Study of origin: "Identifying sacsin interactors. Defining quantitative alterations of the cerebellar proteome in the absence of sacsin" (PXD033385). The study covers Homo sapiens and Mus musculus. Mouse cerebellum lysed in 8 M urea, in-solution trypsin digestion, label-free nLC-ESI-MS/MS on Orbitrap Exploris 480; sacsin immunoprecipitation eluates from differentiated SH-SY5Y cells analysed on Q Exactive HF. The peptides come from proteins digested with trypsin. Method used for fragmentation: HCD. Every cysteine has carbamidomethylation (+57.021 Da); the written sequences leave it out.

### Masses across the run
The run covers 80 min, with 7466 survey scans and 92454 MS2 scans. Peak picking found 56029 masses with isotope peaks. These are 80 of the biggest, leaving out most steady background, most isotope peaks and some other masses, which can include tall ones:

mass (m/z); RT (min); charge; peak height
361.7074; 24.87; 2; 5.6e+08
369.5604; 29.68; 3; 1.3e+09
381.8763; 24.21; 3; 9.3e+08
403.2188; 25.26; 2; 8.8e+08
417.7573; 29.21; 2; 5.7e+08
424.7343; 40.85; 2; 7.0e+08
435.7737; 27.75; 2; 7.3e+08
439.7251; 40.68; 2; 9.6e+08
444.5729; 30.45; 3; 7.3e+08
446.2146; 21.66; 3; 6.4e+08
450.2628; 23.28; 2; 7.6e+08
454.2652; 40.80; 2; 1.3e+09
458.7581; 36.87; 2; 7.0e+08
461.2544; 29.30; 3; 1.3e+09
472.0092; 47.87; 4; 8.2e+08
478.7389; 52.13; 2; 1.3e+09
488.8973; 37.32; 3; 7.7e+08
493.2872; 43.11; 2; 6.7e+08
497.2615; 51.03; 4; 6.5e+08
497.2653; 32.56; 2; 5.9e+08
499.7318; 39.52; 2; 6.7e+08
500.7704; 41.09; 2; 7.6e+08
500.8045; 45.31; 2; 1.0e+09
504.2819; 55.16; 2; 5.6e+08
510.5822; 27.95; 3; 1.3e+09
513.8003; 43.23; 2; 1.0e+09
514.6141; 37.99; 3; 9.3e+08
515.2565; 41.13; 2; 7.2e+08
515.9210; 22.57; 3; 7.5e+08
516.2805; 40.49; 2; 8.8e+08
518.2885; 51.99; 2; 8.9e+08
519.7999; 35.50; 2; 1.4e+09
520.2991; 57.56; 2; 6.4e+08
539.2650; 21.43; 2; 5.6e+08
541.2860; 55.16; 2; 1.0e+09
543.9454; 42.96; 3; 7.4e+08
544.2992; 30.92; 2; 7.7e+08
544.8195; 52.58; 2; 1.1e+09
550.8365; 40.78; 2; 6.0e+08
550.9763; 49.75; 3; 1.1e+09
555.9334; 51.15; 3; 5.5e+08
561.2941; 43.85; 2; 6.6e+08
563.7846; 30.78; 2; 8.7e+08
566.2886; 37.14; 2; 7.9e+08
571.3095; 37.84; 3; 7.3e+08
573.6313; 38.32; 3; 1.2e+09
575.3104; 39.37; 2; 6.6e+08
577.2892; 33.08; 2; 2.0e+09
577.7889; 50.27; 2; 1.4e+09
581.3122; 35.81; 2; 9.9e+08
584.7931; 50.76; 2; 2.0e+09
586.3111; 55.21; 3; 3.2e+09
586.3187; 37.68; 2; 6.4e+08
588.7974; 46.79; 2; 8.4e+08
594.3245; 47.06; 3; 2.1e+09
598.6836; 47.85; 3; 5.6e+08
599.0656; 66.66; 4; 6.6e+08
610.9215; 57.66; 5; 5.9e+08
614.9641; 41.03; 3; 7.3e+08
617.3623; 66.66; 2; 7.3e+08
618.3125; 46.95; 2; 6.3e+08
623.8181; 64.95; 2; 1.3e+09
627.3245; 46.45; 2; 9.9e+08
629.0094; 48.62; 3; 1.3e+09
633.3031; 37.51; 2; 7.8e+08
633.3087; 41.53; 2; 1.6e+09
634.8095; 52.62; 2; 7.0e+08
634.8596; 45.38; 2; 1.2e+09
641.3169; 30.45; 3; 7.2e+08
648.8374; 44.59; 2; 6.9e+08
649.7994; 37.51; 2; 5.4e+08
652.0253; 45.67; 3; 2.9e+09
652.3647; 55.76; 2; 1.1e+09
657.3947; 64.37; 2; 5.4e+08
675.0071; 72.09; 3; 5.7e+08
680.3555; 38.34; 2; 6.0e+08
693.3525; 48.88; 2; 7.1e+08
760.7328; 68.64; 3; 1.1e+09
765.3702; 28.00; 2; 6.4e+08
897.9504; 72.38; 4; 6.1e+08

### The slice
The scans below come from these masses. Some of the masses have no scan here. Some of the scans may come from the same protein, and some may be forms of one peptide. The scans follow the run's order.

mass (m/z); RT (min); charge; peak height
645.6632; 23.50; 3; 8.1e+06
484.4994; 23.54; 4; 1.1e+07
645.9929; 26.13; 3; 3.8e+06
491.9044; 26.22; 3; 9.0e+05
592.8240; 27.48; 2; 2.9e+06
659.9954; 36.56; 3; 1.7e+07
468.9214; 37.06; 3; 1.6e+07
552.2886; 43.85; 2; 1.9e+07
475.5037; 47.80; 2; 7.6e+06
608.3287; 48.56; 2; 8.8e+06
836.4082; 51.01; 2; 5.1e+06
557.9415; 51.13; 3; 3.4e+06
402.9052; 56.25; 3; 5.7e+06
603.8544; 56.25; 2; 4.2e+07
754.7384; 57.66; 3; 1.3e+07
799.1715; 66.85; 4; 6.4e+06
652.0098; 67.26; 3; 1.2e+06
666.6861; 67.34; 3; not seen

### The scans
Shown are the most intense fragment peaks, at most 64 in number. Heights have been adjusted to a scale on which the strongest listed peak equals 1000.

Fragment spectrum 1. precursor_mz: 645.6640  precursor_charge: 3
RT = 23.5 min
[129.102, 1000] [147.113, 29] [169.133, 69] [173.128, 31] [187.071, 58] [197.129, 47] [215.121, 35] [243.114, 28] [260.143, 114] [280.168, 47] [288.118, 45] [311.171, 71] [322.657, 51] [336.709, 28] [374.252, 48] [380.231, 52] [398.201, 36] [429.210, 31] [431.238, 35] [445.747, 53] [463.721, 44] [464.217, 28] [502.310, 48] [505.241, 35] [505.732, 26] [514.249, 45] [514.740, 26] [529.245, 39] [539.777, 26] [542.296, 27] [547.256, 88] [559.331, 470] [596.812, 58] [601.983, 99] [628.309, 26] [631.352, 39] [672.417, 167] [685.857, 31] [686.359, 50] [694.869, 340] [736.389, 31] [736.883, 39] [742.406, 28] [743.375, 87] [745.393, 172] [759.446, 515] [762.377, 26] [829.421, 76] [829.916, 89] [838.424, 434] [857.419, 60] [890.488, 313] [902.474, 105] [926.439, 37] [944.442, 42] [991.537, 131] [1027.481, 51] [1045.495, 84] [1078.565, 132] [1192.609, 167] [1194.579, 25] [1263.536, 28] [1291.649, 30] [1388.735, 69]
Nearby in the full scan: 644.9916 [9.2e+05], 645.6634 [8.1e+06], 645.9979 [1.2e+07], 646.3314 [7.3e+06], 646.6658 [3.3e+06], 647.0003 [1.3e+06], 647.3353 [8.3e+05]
Best candidate: MKGETPVNSTMSIGQARK
ID confidence: 99%
Matched peaks: y1-H2O+ 129.102; y1+ 147.113; PV-CO internal 169.133; GE internal 187.071; PV internal 197.129; b2-NH3+ 243.114; b2+ 260.143; y5++ 280.168; GET internal 288.118; PVN internal 311.171; b6++ 322.657; y6++ 336.709; y3+ 374.252; y7++ 380.231; PVNS internal 398.201; b8++ 429.210; y8++ 445.747; b9-H2O++ 463.721; b9-NH3++ 464.217; y4+ 502.310; b10-H2O++ 514.249; b10-NH3++ 514.740; b5-H2O+ 529.245; b5+ 547.256; y5+ 559.331; y11++ 596.812; y17+++ 601.983; y6+ 672.417; y13-H2O++ 685.857; y13-NH3++ 686.359; y13++ 694.869; y14-H2O++ 736.389; y14-NH3++ 736.883; b7+ 743.375; y14++ 745.393; y7+ 759.446; y16-H2O++ 829.421; y16-NH3++ 829.916; y16++ 838.424; b8+ 857.419; y8+ 890.488; y17++ 902.474; b9-H2O+ 926.439; b9+ 944.442; y9+ 991.537; b10-H2O+ 1027.481; b10+ 1045.495; y10+ 1078.565; y11+ 1192.609; y13+ 1388.735

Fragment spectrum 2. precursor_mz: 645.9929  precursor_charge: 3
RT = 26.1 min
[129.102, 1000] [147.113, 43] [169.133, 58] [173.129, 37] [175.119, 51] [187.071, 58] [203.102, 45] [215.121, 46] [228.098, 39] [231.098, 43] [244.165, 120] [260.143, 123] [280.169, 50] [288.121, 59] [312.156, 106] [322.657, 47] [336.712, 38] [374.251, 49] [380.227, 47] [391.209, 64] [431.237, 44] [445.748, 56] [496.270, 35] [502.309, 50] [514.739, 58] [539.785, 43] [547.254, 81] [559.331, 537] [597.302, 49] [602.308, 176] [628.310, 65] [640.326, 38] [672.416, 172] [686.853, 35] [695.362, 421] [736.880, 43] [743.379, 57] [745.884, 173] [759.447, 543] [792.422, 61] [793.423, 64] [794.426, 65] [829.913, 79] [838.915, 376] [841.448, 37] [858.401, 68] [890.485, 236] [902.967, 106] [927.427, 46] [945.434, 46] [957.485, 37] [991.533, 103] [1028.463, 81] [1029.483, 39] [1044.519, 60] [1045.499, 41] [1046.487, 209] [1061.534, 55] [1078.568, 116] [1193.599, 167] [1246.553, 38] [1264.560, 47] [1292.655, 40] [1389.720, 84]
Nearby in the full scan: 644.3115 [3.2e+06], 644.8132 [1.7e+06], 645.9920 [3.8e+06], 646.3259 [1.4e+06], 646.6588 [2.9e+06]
Against scan 1, this peptide measures about 0.99 Da heavier. Shared peaks include scan 1's y6+, y6++, y7+, y7++, y8+, y8++, y9+ and y10+. Moved by the same mass, divided by the ion's charge: scan 1's b8+ to 858.401, b9+ to 945.434, b10+ to 1046.487, y11+ to 1193.599, y11++ to 597.302.
Best candidate: MKGETPVN(deam)STMSIGQARK
ID confidence: 99%
Matched peaks: y1-H2O+ 129.102; y1+ 147.113; GE internal 187.071; ET-CO internal 203.102; ET internal 231.098; b2+ 260.143; y5++ 280.169; GET internal 288.121; PVN(deam) internal 312.156; b6++ 322.657; y6++ 336.712; y3+ 374.251; y7++ 380.227; y8++ 445.748; y9++ 496.270; y4+ 502.309; b10-H2O++ 514.739; y10++ 539.785; b5+ 547.254; y5+ 559.331; y11++ 597.302; y17+++ 602.308; y6+ 672.416; y13-NH3++ 686.853; y13++ 695.362; y14-H2O++ 736.880; b7+ 743.379; y14++ 745.884; y7+ 759.447; y16-H2O++ 829.913; y16++ 838.915; b8+ 858.401; y8+ 890.485; y17++ 902.967; b9-H2O+ 927.427; b9+ 945.434; y9+ 991.533; b10-H2O+ 1028.463; b10+ 1046.487; y10-NH3+ 1061.534; y10+ 1078.568; y11+ 1193.599; b12-H2O+ 1246.553; b12+ 1264.560; y12+ 1292.655; y13+ 1389.720

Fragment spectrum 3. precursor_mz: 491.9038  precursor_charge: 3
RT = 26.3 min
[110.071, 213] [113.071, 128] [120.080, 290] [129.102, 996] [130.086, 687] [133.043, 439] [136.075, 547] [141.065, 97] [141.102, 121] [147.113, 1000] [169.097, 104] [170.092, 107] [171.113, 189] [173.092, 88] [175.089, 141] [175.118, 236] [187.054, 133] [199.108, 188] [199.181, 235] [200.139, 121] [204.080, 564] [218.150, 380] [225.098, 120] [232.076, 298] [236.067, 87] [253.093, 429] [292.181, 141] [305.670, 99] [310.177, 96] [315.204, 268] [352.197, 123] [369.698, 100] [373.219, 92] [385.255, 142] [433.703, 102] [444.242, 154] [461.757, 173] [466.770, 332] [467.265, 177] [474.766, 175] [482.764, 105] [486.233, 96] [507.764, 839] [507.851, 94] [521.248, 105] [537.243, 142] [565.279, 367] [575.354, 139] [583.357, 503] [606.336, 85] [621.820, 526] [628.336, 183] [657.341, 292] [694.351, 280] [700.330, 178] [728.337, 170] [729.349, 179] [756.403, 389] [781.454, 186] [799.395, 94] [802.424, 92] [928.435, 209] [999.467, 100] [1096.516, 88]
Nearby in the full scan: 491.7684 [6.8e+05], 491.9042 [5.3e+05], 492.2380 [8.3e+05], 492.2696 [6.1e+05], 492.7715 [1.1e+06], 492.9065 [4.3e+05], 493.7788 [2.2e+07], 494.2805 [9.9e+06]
Best candidate: CALDLRDGEEPAK
ID confidence: 99%
Matched peaks: y1-H2O+ 129.102; y1-NH3+ 130.086; a1+ 133.043; y1+ 147.113; y2-H2O+ 200.139; a2+ 204.080; y2+ 218.150; b2+ 232.076; y3+ 315.204; y4+ 444.242; prec-NH3+++ 486.233; y9++ 507.764; y10++ 565.279; y11++ 621.820; y12++ 657.341

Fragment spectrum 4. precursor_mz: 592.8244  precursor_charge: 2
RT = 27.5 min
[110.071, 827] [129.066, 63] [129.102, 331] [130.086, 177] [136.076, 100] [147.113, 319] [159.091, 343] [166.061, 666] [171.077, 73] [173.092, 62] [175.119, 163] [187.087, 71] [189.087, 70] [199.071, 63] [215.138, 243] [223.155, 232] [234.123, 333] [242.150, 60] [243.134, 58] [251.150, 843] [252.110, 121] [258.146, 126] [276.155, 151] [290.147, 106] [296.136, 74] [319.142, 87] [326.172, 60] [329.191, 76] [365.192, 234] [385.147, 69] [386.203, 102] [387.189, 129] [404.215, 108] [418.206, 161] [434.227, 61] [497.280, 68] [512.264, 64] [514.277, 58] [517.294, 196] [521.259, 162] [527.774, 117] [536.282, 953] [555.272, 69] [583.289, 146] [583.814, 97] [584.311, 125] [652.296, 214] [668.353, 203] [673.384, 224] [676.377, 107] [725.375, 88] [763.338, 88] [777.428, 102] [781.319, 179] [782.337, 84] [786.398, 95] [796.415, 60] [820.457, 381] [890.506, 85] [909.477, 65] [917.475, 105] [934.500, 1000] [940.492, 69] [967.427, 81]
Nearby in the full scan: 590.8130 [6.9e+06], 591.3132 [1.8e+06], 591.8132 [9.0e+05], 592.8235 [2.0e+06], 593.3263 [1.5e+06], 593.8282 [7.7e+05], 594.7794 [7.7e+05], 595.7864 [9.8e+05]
Best candidate: IHNFGVIQEK
ID confidence: 99%
Matched peaks: imm. H 110.071; y1-H2O+ 129.102; y1-NH3+ 130.086; y1+ 147.113; a2+ 223.155; IQ internal 242.150; b2+ 251.150; HN internal 252.110; y2-H2O+ 258.146; y2+ 276.155; NFG internal 319.142; b3+ 365.192; y3-H2O+ 386.203; y3-NH3+ 387.189; y3+ 404.215; NFGV internal 418.206; b4+ 512.264; y4+ 517.294; y9-NH3++ 527.774; y9++ 536.282; prec-H2O++ 583.814; prec-NH3++ 584.311; b6+ 668.353; y6+ 673.384; y7+ 820.457; y8-NH3+ 917.475; y8+ 934.500

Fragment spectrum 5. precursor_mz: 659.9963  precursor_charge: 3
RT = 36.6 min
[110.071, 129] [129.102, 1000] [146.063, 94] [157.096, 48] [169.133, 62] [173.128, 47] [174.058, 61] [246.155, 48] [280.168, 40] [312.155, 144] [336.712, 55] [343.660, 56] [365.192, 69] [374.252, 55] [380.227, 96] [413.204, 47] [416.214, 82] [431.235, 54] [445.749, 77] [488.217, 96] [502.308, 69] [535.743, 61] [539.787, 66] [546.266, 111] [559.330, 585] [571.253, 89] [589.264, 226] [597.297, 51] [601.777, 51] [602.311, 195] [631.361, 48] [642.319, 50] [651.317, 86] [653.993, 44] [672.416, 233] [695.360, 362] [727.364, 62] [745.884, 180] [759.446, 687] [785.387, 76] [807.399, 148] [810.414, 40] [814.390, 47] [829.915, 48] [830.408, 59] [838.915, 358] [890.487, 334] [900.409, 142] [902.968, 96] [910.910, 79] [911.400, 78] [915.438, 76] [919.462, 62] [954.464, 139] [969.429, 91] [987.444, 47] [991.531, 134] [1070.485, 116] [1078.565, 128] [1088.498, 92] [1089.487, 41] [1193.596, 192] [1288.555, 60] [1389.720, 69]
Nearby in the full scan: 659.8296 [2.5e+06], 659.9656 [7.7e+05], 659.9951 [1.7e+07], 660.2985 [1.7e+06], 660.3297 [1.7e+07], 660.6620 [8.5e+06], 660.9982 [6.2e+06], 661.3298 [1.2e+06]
Best candidate: (carb)-MKGETPVNSTMSIGQARK
ID confidence: 35%
Matched peaks: y1-H2O+ 129.102; y5++ 280.168; y6++ 336.712; y3+ 374.252; y7++ 380.227; KGET internal 416.214; y8++ 445.749; y4+ 502.308; b10-H2O++ 535.743; y10++ 539.787; y5+ 559.330; prec-H2O+++ 653.993; y6+ 672.416; y7+ 759.446; y16-NH3++ 829.915; y8+ 890.487; b8+ 900.409; b9-H2O+ 969.429; b9+ 987.444; y9+ 991.531; b10-H2O+ 1070.485; y10+ 1078.565; b10+ 1088.498; b12-H2O+ 1288.555

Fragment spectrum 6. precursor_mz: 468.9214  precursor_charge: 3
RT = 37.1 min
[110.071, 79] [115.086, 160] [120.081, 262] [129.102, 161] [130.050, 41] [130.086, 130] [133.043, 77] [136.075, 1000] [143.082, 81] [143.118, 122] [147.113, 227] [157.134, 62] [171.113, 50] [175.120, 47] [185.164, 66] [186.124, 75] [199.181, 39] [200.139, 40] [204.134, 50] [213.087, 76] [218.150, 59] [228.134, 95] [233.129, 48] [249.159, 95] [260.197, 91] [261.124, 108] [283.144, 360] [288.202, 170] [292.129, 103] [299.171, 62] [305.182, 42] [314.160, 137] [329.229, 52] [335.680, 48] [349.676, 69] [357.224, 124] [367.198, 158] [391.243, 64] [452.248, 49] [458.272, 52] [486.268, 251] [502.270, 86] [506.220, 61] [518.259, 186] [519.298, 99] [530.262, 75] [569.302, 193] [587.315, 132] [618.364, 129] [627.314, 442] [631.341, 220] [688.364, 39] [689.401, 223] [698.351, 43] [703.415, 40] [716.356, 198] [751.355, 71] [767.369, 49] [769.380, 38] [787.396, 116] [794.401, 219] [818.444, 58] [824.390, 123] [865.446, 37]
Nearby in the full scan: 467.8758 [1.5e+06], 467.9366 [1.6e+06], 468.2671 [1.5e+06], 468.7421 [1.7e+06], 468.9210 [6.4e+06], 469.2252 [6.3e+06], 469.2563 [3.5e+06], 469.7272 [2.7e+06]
Best candidate: RTVETEAVQMLK
ID confidence: 99%
Matched peaks: y1-H2O+ 129.102; y1-NH3+ 130.086; y1+ 147.113; y2+ 260.197; AVQ internal 299.171; a3+ 329.229; b6-H2O++ 349.676; b3+ 357.224; a4+ 458.272; b4+ 486.268; y4-NH3+ 502.270; y4+ 519.298; b5-H2O+ 569.302; b5+ 587.315; y5+ 618.364; a6+ 688.364; y6+ 689.401; b6-H2O+ 698.351; b6+ 716.356; b7-H2O+ 769.380; b7+ 787.396; y7+ 818.444
Probable second peptide in the scan: AAYLDDLR, 2+, precursor 468.74. Ions: b2+ 143.082; y1+ 175.120; y2+ 288.202; y4+ 518.259; y5+ 631.341; y6+ 794.401; y7+ 865.446

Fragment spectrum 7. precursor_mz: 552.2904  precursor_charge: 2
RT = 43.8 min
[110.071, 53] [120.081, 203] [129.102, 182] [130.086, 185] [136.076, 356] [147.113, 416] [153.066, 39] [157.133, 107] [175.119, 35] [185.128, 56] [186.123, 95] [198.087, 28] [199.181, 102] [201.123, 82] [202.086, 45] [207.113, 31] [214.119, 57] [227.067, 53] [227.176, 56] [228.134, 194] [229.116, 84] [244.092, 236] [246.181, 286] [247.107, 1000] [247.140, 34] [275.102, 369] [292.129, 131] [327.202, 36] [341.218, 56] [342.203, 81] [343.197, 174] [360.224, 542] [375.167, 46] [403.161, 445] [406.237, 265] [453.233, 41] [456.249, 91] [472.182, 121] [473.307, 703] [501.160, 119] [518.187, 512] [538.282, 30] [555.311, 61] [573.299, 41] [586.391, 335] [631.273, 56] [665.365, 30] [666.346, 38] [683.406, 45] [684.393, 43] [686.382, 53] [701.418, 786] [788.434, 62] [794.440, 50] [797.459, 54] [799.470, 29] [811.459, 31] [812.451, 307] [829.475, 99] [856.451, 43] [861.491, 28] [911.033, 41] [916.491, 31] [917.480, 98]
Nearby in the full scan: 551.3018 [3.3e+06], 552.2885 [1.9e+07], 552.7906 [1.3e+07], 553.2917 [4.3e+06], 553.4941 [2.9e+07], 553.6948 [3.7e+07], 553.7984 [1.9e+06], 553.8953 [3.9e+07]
Best candidate: DICELVINK
ID confidence: 80%
Also possible: DICELIVNK 10%
Two adjacent residues could be the other way round.
Matched peaks for the leading candidate: y1-H2O+ 129.102; y1-NH3+ 130.086; y1+ 147.113; a2+ 201.123; b2+ 229.116; VIN internal 327.202; ELV internal 342.203; ICE internal 403.161; y4+ 473.307; b4+ 518.187; y5+ 586.391; b5+ 631.273

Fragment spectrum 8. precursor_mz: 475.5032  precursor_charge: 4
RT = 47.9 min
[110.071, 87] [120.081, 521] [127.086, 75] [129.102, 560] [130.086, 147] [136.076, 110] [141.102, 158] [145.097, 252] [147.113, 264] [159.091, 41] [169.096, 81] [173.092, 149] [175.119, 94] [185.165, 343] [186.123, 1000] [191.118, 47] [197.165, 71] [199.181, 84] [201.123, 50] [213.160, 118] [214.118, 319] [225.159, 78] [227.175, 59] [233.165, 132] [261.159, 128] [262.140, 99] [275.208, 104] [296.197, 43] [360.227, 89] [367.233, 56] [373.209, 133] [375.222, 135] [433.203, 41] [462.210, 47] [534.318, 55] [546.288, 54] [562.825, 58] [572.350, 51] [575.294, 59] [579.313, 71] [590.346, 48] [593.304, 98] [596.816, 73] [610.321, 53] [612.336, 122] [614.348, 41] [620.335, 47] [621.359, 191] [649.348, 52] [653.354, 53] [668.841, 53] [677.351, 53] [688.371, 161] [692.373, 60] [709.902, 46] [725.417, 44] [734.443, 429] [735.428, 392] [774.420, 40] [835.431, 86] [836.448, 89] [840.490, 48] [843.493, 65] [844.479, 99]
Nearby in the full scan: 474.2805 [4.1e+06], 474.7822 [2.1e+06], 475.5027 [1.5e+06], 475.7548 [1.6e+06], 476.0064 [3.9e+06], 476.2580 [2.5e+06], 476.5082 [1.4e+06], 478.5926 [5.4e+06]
Best candidate: LLSSAEQSQKPQLPEDK isolated at M+1
ID confidence: 65%
Matched peaks: y1-H2O+ 129.102; y1-NH3+ 130.086; y1+ 147.113; a2+ 199.181; b2+ 227.175; y2+ 262.140; b3-H2O+ 296.197; b12++ 649.348

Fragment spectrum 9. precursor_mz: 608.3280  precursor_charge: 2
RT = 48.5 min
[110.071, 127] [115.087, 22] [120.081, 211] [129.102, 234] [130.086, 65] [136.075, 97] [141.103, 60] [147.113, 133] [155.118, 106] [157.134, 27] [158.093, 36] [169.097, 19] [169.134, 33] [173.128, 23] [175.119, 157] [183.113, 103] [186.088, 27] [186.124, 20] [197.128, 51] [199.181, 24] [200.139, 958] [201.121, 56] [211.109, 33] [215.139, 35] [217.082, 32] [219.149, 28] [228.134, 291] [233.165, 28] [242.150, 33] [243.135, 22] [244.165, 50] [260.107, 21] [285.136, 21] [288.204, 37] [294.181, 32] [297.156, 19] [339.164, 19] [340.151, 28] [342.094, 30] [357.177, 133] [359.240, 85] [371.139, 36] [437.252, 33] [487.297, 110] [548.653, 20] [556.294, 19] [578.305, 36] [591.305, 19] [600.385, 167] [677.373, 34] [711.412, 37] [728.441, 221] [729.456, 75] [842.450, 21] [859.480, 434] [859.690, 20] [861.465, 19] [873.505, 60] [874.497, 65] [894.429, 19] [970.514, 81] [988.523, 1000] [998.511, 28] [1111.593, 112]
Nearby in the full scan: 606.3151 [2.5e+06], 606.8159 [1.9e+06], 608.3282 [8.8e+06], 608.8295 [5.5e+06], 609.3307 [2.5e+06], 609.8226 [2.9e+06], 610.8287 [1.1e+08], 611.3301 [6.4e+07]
Best candidate: NIEMQLQAIR
ID confidence: 99%
Matched peaks: y1-NH3+ 158.093; y1+ 175.119; a2+ 200.139; b2-NH3+ 211.109; IE-CO internal 215.139; b2+ 228.134; QL internal 242.150; IE internal 243.135; MQ internal 260.107; y2+ 288.204; b3-H2O+ 339.164; b3-NH3+ 340.151; b3+ 357.177; y3+ 359.240; y4+ 487.297; y5+ 600.385; y6-NH3+ 711.412; y6+ 728.441; y7-NH3+ 842.450; y7+ 859.480; y8-H2O+ 970.514; y8+ 988.523

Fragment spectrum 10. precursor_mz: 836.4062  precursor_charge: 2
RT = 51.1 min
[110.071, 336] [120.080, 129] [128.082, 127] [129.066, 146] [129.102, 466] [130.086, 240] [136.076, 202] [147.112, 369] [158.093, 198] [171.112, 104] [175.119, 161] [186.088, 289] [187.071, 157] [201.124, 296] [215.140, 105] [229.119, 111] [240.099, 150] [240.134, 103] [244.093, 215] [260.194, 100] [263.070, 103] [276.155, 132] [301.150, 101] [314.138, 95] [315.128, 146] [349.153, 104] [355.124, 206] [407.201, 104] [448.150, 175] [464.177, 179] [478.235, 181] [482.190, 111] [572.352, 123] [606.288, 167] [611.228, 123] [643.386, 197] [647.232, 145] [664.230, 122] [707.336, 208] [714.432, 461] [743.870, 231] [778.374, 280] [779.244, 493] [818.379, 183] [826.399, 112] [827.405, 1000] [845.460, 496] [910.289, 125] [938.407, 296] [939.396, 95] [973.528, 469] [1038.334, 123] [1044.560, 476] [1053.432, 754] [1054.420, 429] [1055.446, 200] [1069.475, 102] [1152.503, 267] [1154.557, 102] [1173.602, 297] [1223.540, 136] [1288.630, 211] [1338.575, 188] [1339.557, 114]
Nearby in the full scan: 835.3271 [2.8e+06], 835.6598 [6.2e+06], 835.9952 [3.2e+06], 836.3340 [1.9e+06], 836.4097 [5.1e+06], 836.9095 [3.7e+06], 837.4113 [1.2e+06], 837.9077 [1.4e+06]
Best candidate: QGPTDEAQMAAAAALAR
ID confidence: 99%
Matched peaks: a2+ 158.093; y1+ 175.119; b2+ 186.088; b5-NH3+ 482.190; y6+ 572.352; b6-NH3+ 611.228; y7+ 643.386; y8+ 714.432; y15++ 743.870; prec-H2O++ 827.405; y9+ 845.460; y10+ 973.528; y11+ 1044.560; y12+ 1173.602; y13+ 1288.630
Probable second peptide in the scan: NADM(ox)SEDMQQDAVDCATQAMEK, 3+, precursor 835.33. Ions: y1+ 147.112; y2+ 276.155; b4+ 448.150; y4+ 478.235; y5+ 606.288; y6+ 707.336; y7+ 778.374; b8+ 910.289; y8+ 938.407; y9+ 1053.432; y10+ 1152.503; y11+ 1223.540; y12+ 1338.575

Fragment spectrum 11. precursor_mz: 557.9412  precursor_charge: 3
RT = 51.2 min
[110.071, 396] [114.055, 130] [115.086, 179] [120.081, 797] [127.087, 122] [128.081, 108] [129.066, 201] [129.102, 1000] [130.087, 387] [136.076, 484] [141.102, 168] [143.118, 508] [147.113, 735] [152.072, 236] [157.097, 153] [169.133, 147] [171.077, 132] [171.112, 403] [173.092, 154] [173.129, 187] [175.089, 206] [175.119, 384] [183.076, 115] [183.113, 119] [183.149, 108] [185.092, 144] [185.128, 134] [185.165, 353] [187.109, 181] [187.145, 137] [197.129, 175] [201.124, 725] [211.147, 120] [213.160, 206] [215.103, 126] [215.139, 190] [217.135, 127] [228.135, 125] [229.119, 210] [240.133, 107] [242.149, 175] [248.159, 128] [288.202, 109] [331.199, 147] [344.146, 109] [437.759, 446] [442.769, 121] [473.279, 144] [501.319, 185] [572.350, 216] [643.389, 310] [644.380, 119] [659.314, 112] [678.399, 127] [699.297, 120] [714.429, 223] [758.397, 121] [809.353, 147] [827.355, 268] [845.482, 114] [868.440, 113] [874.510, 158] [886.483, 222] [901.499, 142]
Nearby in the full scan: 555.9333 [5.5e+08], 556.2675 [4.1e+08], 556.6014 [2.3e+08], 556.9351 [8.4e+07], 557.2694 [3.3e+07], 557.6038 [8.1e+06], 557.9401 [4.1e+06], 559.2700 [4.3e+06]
Same neutral mass as scan 10, in a different charge state and at about the same time. Recurring here: scan 10's y1+, y6+, y7+ and y8+.
Best candidate: QGPTDEAQMAAAAALAR
ID confidence: 90%
Matched peaks: y1+ 175.119; y5+ 501.319; y6+ 572.350; y7+ 643.389; b7+ 699.297; y8+ 714.429; b8-H2O+ 809.353; b8+ 827.355; y9+ 845.482

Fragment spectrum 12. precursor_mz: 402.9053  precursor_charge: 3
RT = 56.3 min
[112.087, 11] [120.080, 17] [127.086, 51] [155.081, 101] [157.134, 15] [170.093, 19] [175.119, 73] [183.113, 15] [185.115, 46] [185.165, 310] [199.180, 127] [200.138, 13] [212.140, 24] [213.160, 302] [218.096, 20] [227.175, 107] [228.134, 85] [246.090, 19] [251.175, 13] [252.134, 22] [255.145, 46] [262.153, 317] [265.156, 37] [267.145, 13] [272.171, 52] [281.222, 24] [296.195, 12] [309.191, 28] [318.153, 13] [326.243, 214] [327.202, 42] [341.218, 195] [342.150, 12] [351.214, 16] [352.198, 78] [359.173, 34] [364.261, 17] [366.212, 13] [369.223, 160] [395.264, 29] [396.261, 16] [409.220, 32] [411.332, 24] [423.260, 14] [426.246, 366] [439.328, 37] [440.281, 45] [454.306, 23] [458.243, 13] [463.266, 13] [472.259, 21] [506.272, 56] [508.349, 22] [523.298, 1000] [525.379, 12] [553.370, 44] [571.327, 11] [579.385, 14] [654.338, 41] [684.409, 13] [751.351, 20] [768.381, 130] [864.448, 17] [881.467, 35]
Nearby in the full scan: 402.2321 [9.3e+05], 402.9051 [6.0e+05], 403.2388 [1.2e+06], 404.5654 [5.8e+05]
Best candidate: LVLLNMPGPPR
ID confidence: 99%
Matched peaks: imm. R-NH3 112.087; PG-CO internal 127.086; PG internal 155.081; y1+ 175.119; y3++ 185.115; a2+ 185.165; LL-CO internal 199.180; LN-CO internal 200.138; b2+ 213.160; NM-CO internal 218.096; LL internal 227.175; LN internal 228.134; NM internal 246.090; PGP internal 252.134; y2-NH3+ 255.145; y5++ 262.153; y2+ 272.171; b3+ 326.243; LLN internal 341.218; y3-H2O+ 351.214; y3-NH3+ 352.198; LNM internal 359.173; y3+ 369.223; y4-NH3+ 409.220; a4+ 411.332; y4+ 426.246; b4+ 439.328; LLNM internal 472.259; y5-NH3+ 506.272; y5+ 523.298; a5+ 525.379; b5+ 553.370; y6+ 654.338; b6+ 684.409; y7-NH3+ 751.351; y7+ 768.381; y8+ 881.467

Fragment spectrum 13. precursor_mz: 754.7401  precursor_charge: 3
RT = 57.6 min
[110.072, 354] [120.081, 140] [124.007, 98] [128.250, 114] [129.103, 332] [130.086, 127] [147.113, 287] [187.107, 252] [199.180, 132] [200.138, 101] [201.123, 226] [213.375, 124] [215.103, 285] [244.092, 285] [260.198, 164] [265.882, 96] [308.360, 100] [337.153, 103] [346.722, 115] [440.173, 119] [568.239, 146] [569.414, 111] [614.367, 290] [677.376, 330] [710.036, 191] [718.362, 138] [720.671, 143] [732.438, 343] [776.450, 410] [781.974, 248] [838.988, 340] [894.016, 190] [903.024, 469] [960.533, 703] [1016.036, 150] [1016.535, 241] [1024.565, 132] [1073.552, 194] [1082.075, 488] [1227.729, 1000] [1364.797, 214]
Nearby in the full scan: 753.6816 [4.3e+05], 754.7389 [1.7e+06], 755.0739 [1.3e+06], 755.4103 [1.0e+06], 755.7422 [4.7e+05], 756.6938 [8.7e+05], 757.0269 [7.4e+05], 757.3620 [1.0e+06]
Best candidate: VDQDQNVVHPQLLSLTSQLK
ID confidence: 99%
Matched peaks: imm. H 110.072; y1-H2O+ 129.103; y1-NH3+ 130.086; y1+ 147.113; a2+ 187.107; LS internal 201.123; b2+ 215.103; DQ internal 244.092; y2+ 260.198; b4-H2O+ 440.173; b5-H2O+ 568.239; y11++ 614.367; y13++ 732.438; y7+ 776.450; y14++ 781.974; y15++ 838.988; y16-H2O++ 894.016; y16++ 903.024; y17++ 960.533; y18-NH3++ 1016.036; y18-NH3++ M+1 1016.535; y18++ 1024.565; y19-NH3++ 1073.552; y19++ 1082.075; y11+ 1227.729; y12+ 1364.797

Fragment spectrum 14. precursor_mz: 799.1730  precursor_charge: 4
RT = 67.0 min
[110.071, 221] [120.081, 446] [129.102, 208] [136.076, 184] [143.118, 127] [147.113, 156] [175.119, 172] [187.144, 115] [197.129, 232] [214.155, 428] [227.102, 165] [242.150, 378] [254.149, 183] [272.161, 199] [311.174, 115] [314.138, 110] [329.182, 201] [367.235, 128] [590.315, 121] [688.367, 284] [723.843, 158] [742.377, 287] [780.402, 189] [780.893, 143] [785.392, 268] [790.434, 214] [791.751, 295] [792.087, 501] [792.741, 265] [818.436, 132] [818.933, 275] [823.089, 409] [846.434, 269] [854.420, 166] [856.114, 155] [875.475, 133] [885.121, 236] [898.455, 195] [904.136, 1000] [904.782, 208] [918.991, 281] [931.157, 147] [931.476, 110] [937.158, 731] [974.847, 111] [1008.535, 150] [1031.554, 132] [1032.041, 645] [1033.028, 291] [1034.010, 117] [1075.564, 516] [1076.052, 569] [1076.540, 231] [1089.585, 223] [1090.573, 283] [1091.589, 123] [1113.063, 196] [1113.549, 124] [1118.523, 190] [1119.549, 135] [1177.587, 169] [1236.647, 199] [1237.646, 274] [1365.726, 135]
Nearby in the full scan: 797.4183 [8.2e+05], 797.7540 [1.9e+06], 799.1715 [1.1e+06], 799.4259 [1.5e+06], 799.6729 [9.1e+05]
Best candidate: GLTIVGSVLEGTFLDNHPQAQRAEESIRR
ID confidence: 90%
Matched peaks: imm. H 110.071; imm. F 120.081; a2+ 143.118; y1+ 175.119; b3-H2O+ 254.149; b3+ 272.161; b4-H2O+ 367.235; y19+++ 742.377; y13-H2O++ 780.402; y13-NH3++ 780.893; y20+++ 785.392; y21+++ 823.089; y14++ 846.434; y22+++ 856.114; y23+++ 885.121; y24+++ 904.136; y25+++ 937.158; y26+++ 974.847; y27+++ 1008.535; y18-H2O++ 1075.564; y18-NH3++ 1076.052; y19++ 1113.063; y20++ 1177.587

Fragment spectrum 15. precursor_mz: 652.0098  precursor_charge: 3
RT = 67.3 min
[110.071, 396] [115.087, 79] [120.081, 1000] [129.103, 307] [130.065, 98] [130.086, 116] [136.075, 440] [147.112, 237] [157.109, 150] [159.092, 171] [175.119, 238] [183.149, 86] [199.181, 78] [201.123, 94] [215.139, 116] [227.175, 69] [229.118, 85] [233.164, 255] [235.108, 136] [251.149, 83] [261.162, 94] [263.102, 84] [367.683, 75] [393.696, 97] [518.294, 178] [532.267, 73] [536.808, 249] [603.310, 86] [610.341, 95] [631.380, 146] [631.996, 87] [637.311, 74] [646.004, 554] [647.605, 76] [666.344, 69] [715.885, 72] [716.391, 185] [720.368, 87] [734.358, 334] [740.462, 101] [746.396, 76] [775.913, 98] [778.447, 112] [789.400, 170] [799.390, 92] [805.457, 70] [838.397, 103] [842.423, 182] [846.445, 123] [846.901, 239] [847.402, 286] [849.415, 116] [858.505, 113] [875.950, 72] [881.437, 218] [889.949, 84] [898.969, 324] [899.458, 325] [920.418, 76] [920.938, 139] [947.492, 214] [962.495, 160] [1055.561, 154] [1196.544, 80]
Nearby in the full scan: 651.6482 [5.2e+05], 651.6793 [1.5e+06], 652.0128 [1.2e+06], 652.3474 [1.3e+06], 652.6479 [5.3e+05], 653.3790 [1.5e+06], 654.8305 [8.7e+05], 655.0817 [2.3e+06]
Best candidate: RIAFLRWEFPNFNSR isolated at M+1
ID confidence: 50%
Also possible: RLAFLRWEFPNFNSR isolated at M+1 50%
The I/L forms fit the peaks equally well.
Matched peaks for the leading candidate: imm. F 120.081; y1-H2O+ 157.109; imm. W 159.092; y1+ 175.119; y6++ 367.683; b8++ 536.808; b9++ 610.341; y5+ 637.311; prec-NH3+++ 646.004; b11++ 715.885; b11++ M+1 716.391; y6+ 734.358; b6-NH3+ 740.462; y13++ 842.423; b13++ 846.445; y7+ 881.437; b14++ 889.949; y14++ 898.969; b8-NH3+ 1055.561; y9+ 1196.544

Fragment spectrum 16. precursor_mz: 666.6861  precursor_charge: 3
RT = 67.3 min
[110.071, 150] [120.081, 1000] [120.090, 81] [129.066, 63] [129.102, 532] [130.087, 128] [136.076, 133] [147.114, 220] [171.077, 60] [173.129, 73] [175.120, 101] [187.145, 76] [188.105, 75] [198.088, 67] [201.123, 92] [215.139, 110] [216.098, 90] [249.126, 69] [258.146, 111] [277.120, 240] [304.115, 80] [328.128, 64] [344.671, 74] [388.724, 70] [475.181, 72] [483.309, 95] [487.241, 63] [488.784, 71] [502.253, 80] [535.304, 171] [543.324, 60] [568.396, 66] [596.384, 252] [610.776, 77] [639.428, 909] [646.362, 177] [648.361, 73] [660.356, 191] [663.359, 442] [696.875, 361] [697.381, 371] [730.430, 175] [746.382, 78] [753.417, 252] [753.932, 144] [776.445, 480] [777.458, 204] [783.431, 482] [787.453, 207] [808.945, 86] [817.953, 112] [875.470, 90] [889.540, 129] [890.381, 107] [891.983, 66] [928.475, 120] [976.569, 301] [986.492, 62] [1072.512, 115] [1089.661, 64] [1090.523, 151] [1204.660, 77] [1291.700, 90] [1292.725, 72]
Best candidate: QSFELTSDLSILQMTRK isolated at M+1
ID confidence: 99%
Matched peaks: imm. F 120.081; y1-H2O+ 129.102; y1-NH3+ 130.087; y1+ 147.114; LS-CO internal 173.129; LT-CO internal 187.145; a2+ 188.105; b2-H2O+ 198.088; LS internal 201.123; LT internal 215.139; b2+ 216.098; FE-CO internal 249.126; FE internal 277.120; TSD internal 304.115; y6++ 388.724; b4-NH3+ 475.181; y8++ 488.784; y4+ 535.304; y11++ 646.362; prec-H2O+++ 660.356; y5+ 663.359; y12++ 696.875; y12++ M+1 697.381; y13++ 753.417; y6+ 776.445; y14-H2O++ 808.945; y14++ 817.953; y7+ 889.540; b8-H2O+ 890.381; y8+ 976.569; y9+ 1089.661; b10-H2O+ 1090.523; y10+ 1204.660; y11+ 1291.700

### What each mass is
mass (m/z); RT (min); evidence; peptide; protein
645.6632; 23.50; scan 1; MKGETPVNSTMSIGQARK; Gng3
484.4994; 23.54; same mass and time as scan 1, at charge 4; MKGETPVNSTMSIGQARK; Gng3
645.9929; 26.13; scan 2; MKGETPVN(deam)STMSIGQARK; Gng3
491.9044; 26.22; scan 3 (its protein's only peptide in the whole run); CALDLRDGEEPAK; Arsb (rests on one peptide)
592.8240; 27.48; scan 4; IHNFGVIQEK; Acadvl
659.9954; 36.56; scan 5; (carb)-MKGETPVNSTMSIGQARK (only a guess); Gng3, if the peptide is right
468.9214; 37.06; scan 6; RTVETEAVQMLK; Ppp2r5d
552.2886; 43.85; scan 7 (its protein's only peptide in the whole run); DICELVINK (uncertain); MAP10, if the peptide is right (rests on one peptide)
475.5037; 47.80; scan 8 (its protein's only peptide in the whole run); LLSSAEQSQKPQLPEDK isolated at M+1 (uncertain); MAP10, if the peptide is right (rests on one peptide)
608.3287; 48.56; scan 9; NIEMQLQAIR; Cfap36
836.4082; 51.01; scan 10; QGPTDEAQMAAAAALAR; Ubxn6
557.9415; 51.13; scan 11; QGPTDEAQMAAAAALAR; Ubxn6
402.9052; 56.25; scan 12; LVLLNMPGPPR; Slc12a5 (or a close relative)
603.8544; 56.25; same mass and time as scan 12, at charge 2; LVLLNMPGPPR; Slc12a5 (or a close relative)
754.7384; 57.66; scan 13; VDQDQNVVHPQLLSLTSQLK; Slc12a5
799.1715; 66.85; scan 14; GLTIVGSVLEGTFLDNHPQAQRAEESIRR; Slc12a5
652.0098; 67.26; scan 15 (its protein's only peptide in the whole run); RIAFLRWEFPNFNSR isolated at M+1 (I or L uncertain); Tbrg4 (rests on one peptide)
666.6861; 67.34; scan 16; QSFELTSDLSILQMTRK isolated at M+1; Slmap

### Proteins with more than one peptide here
- Scans 12, 13 and 14: 3 peptides of Solute carrier family 12 member 5 (Slc12a5, Q91V14). These scans cover residues 703-722, 726-754 and 1091-1101 of its 1138 residues. 1 of the peptides could also come from a close relative.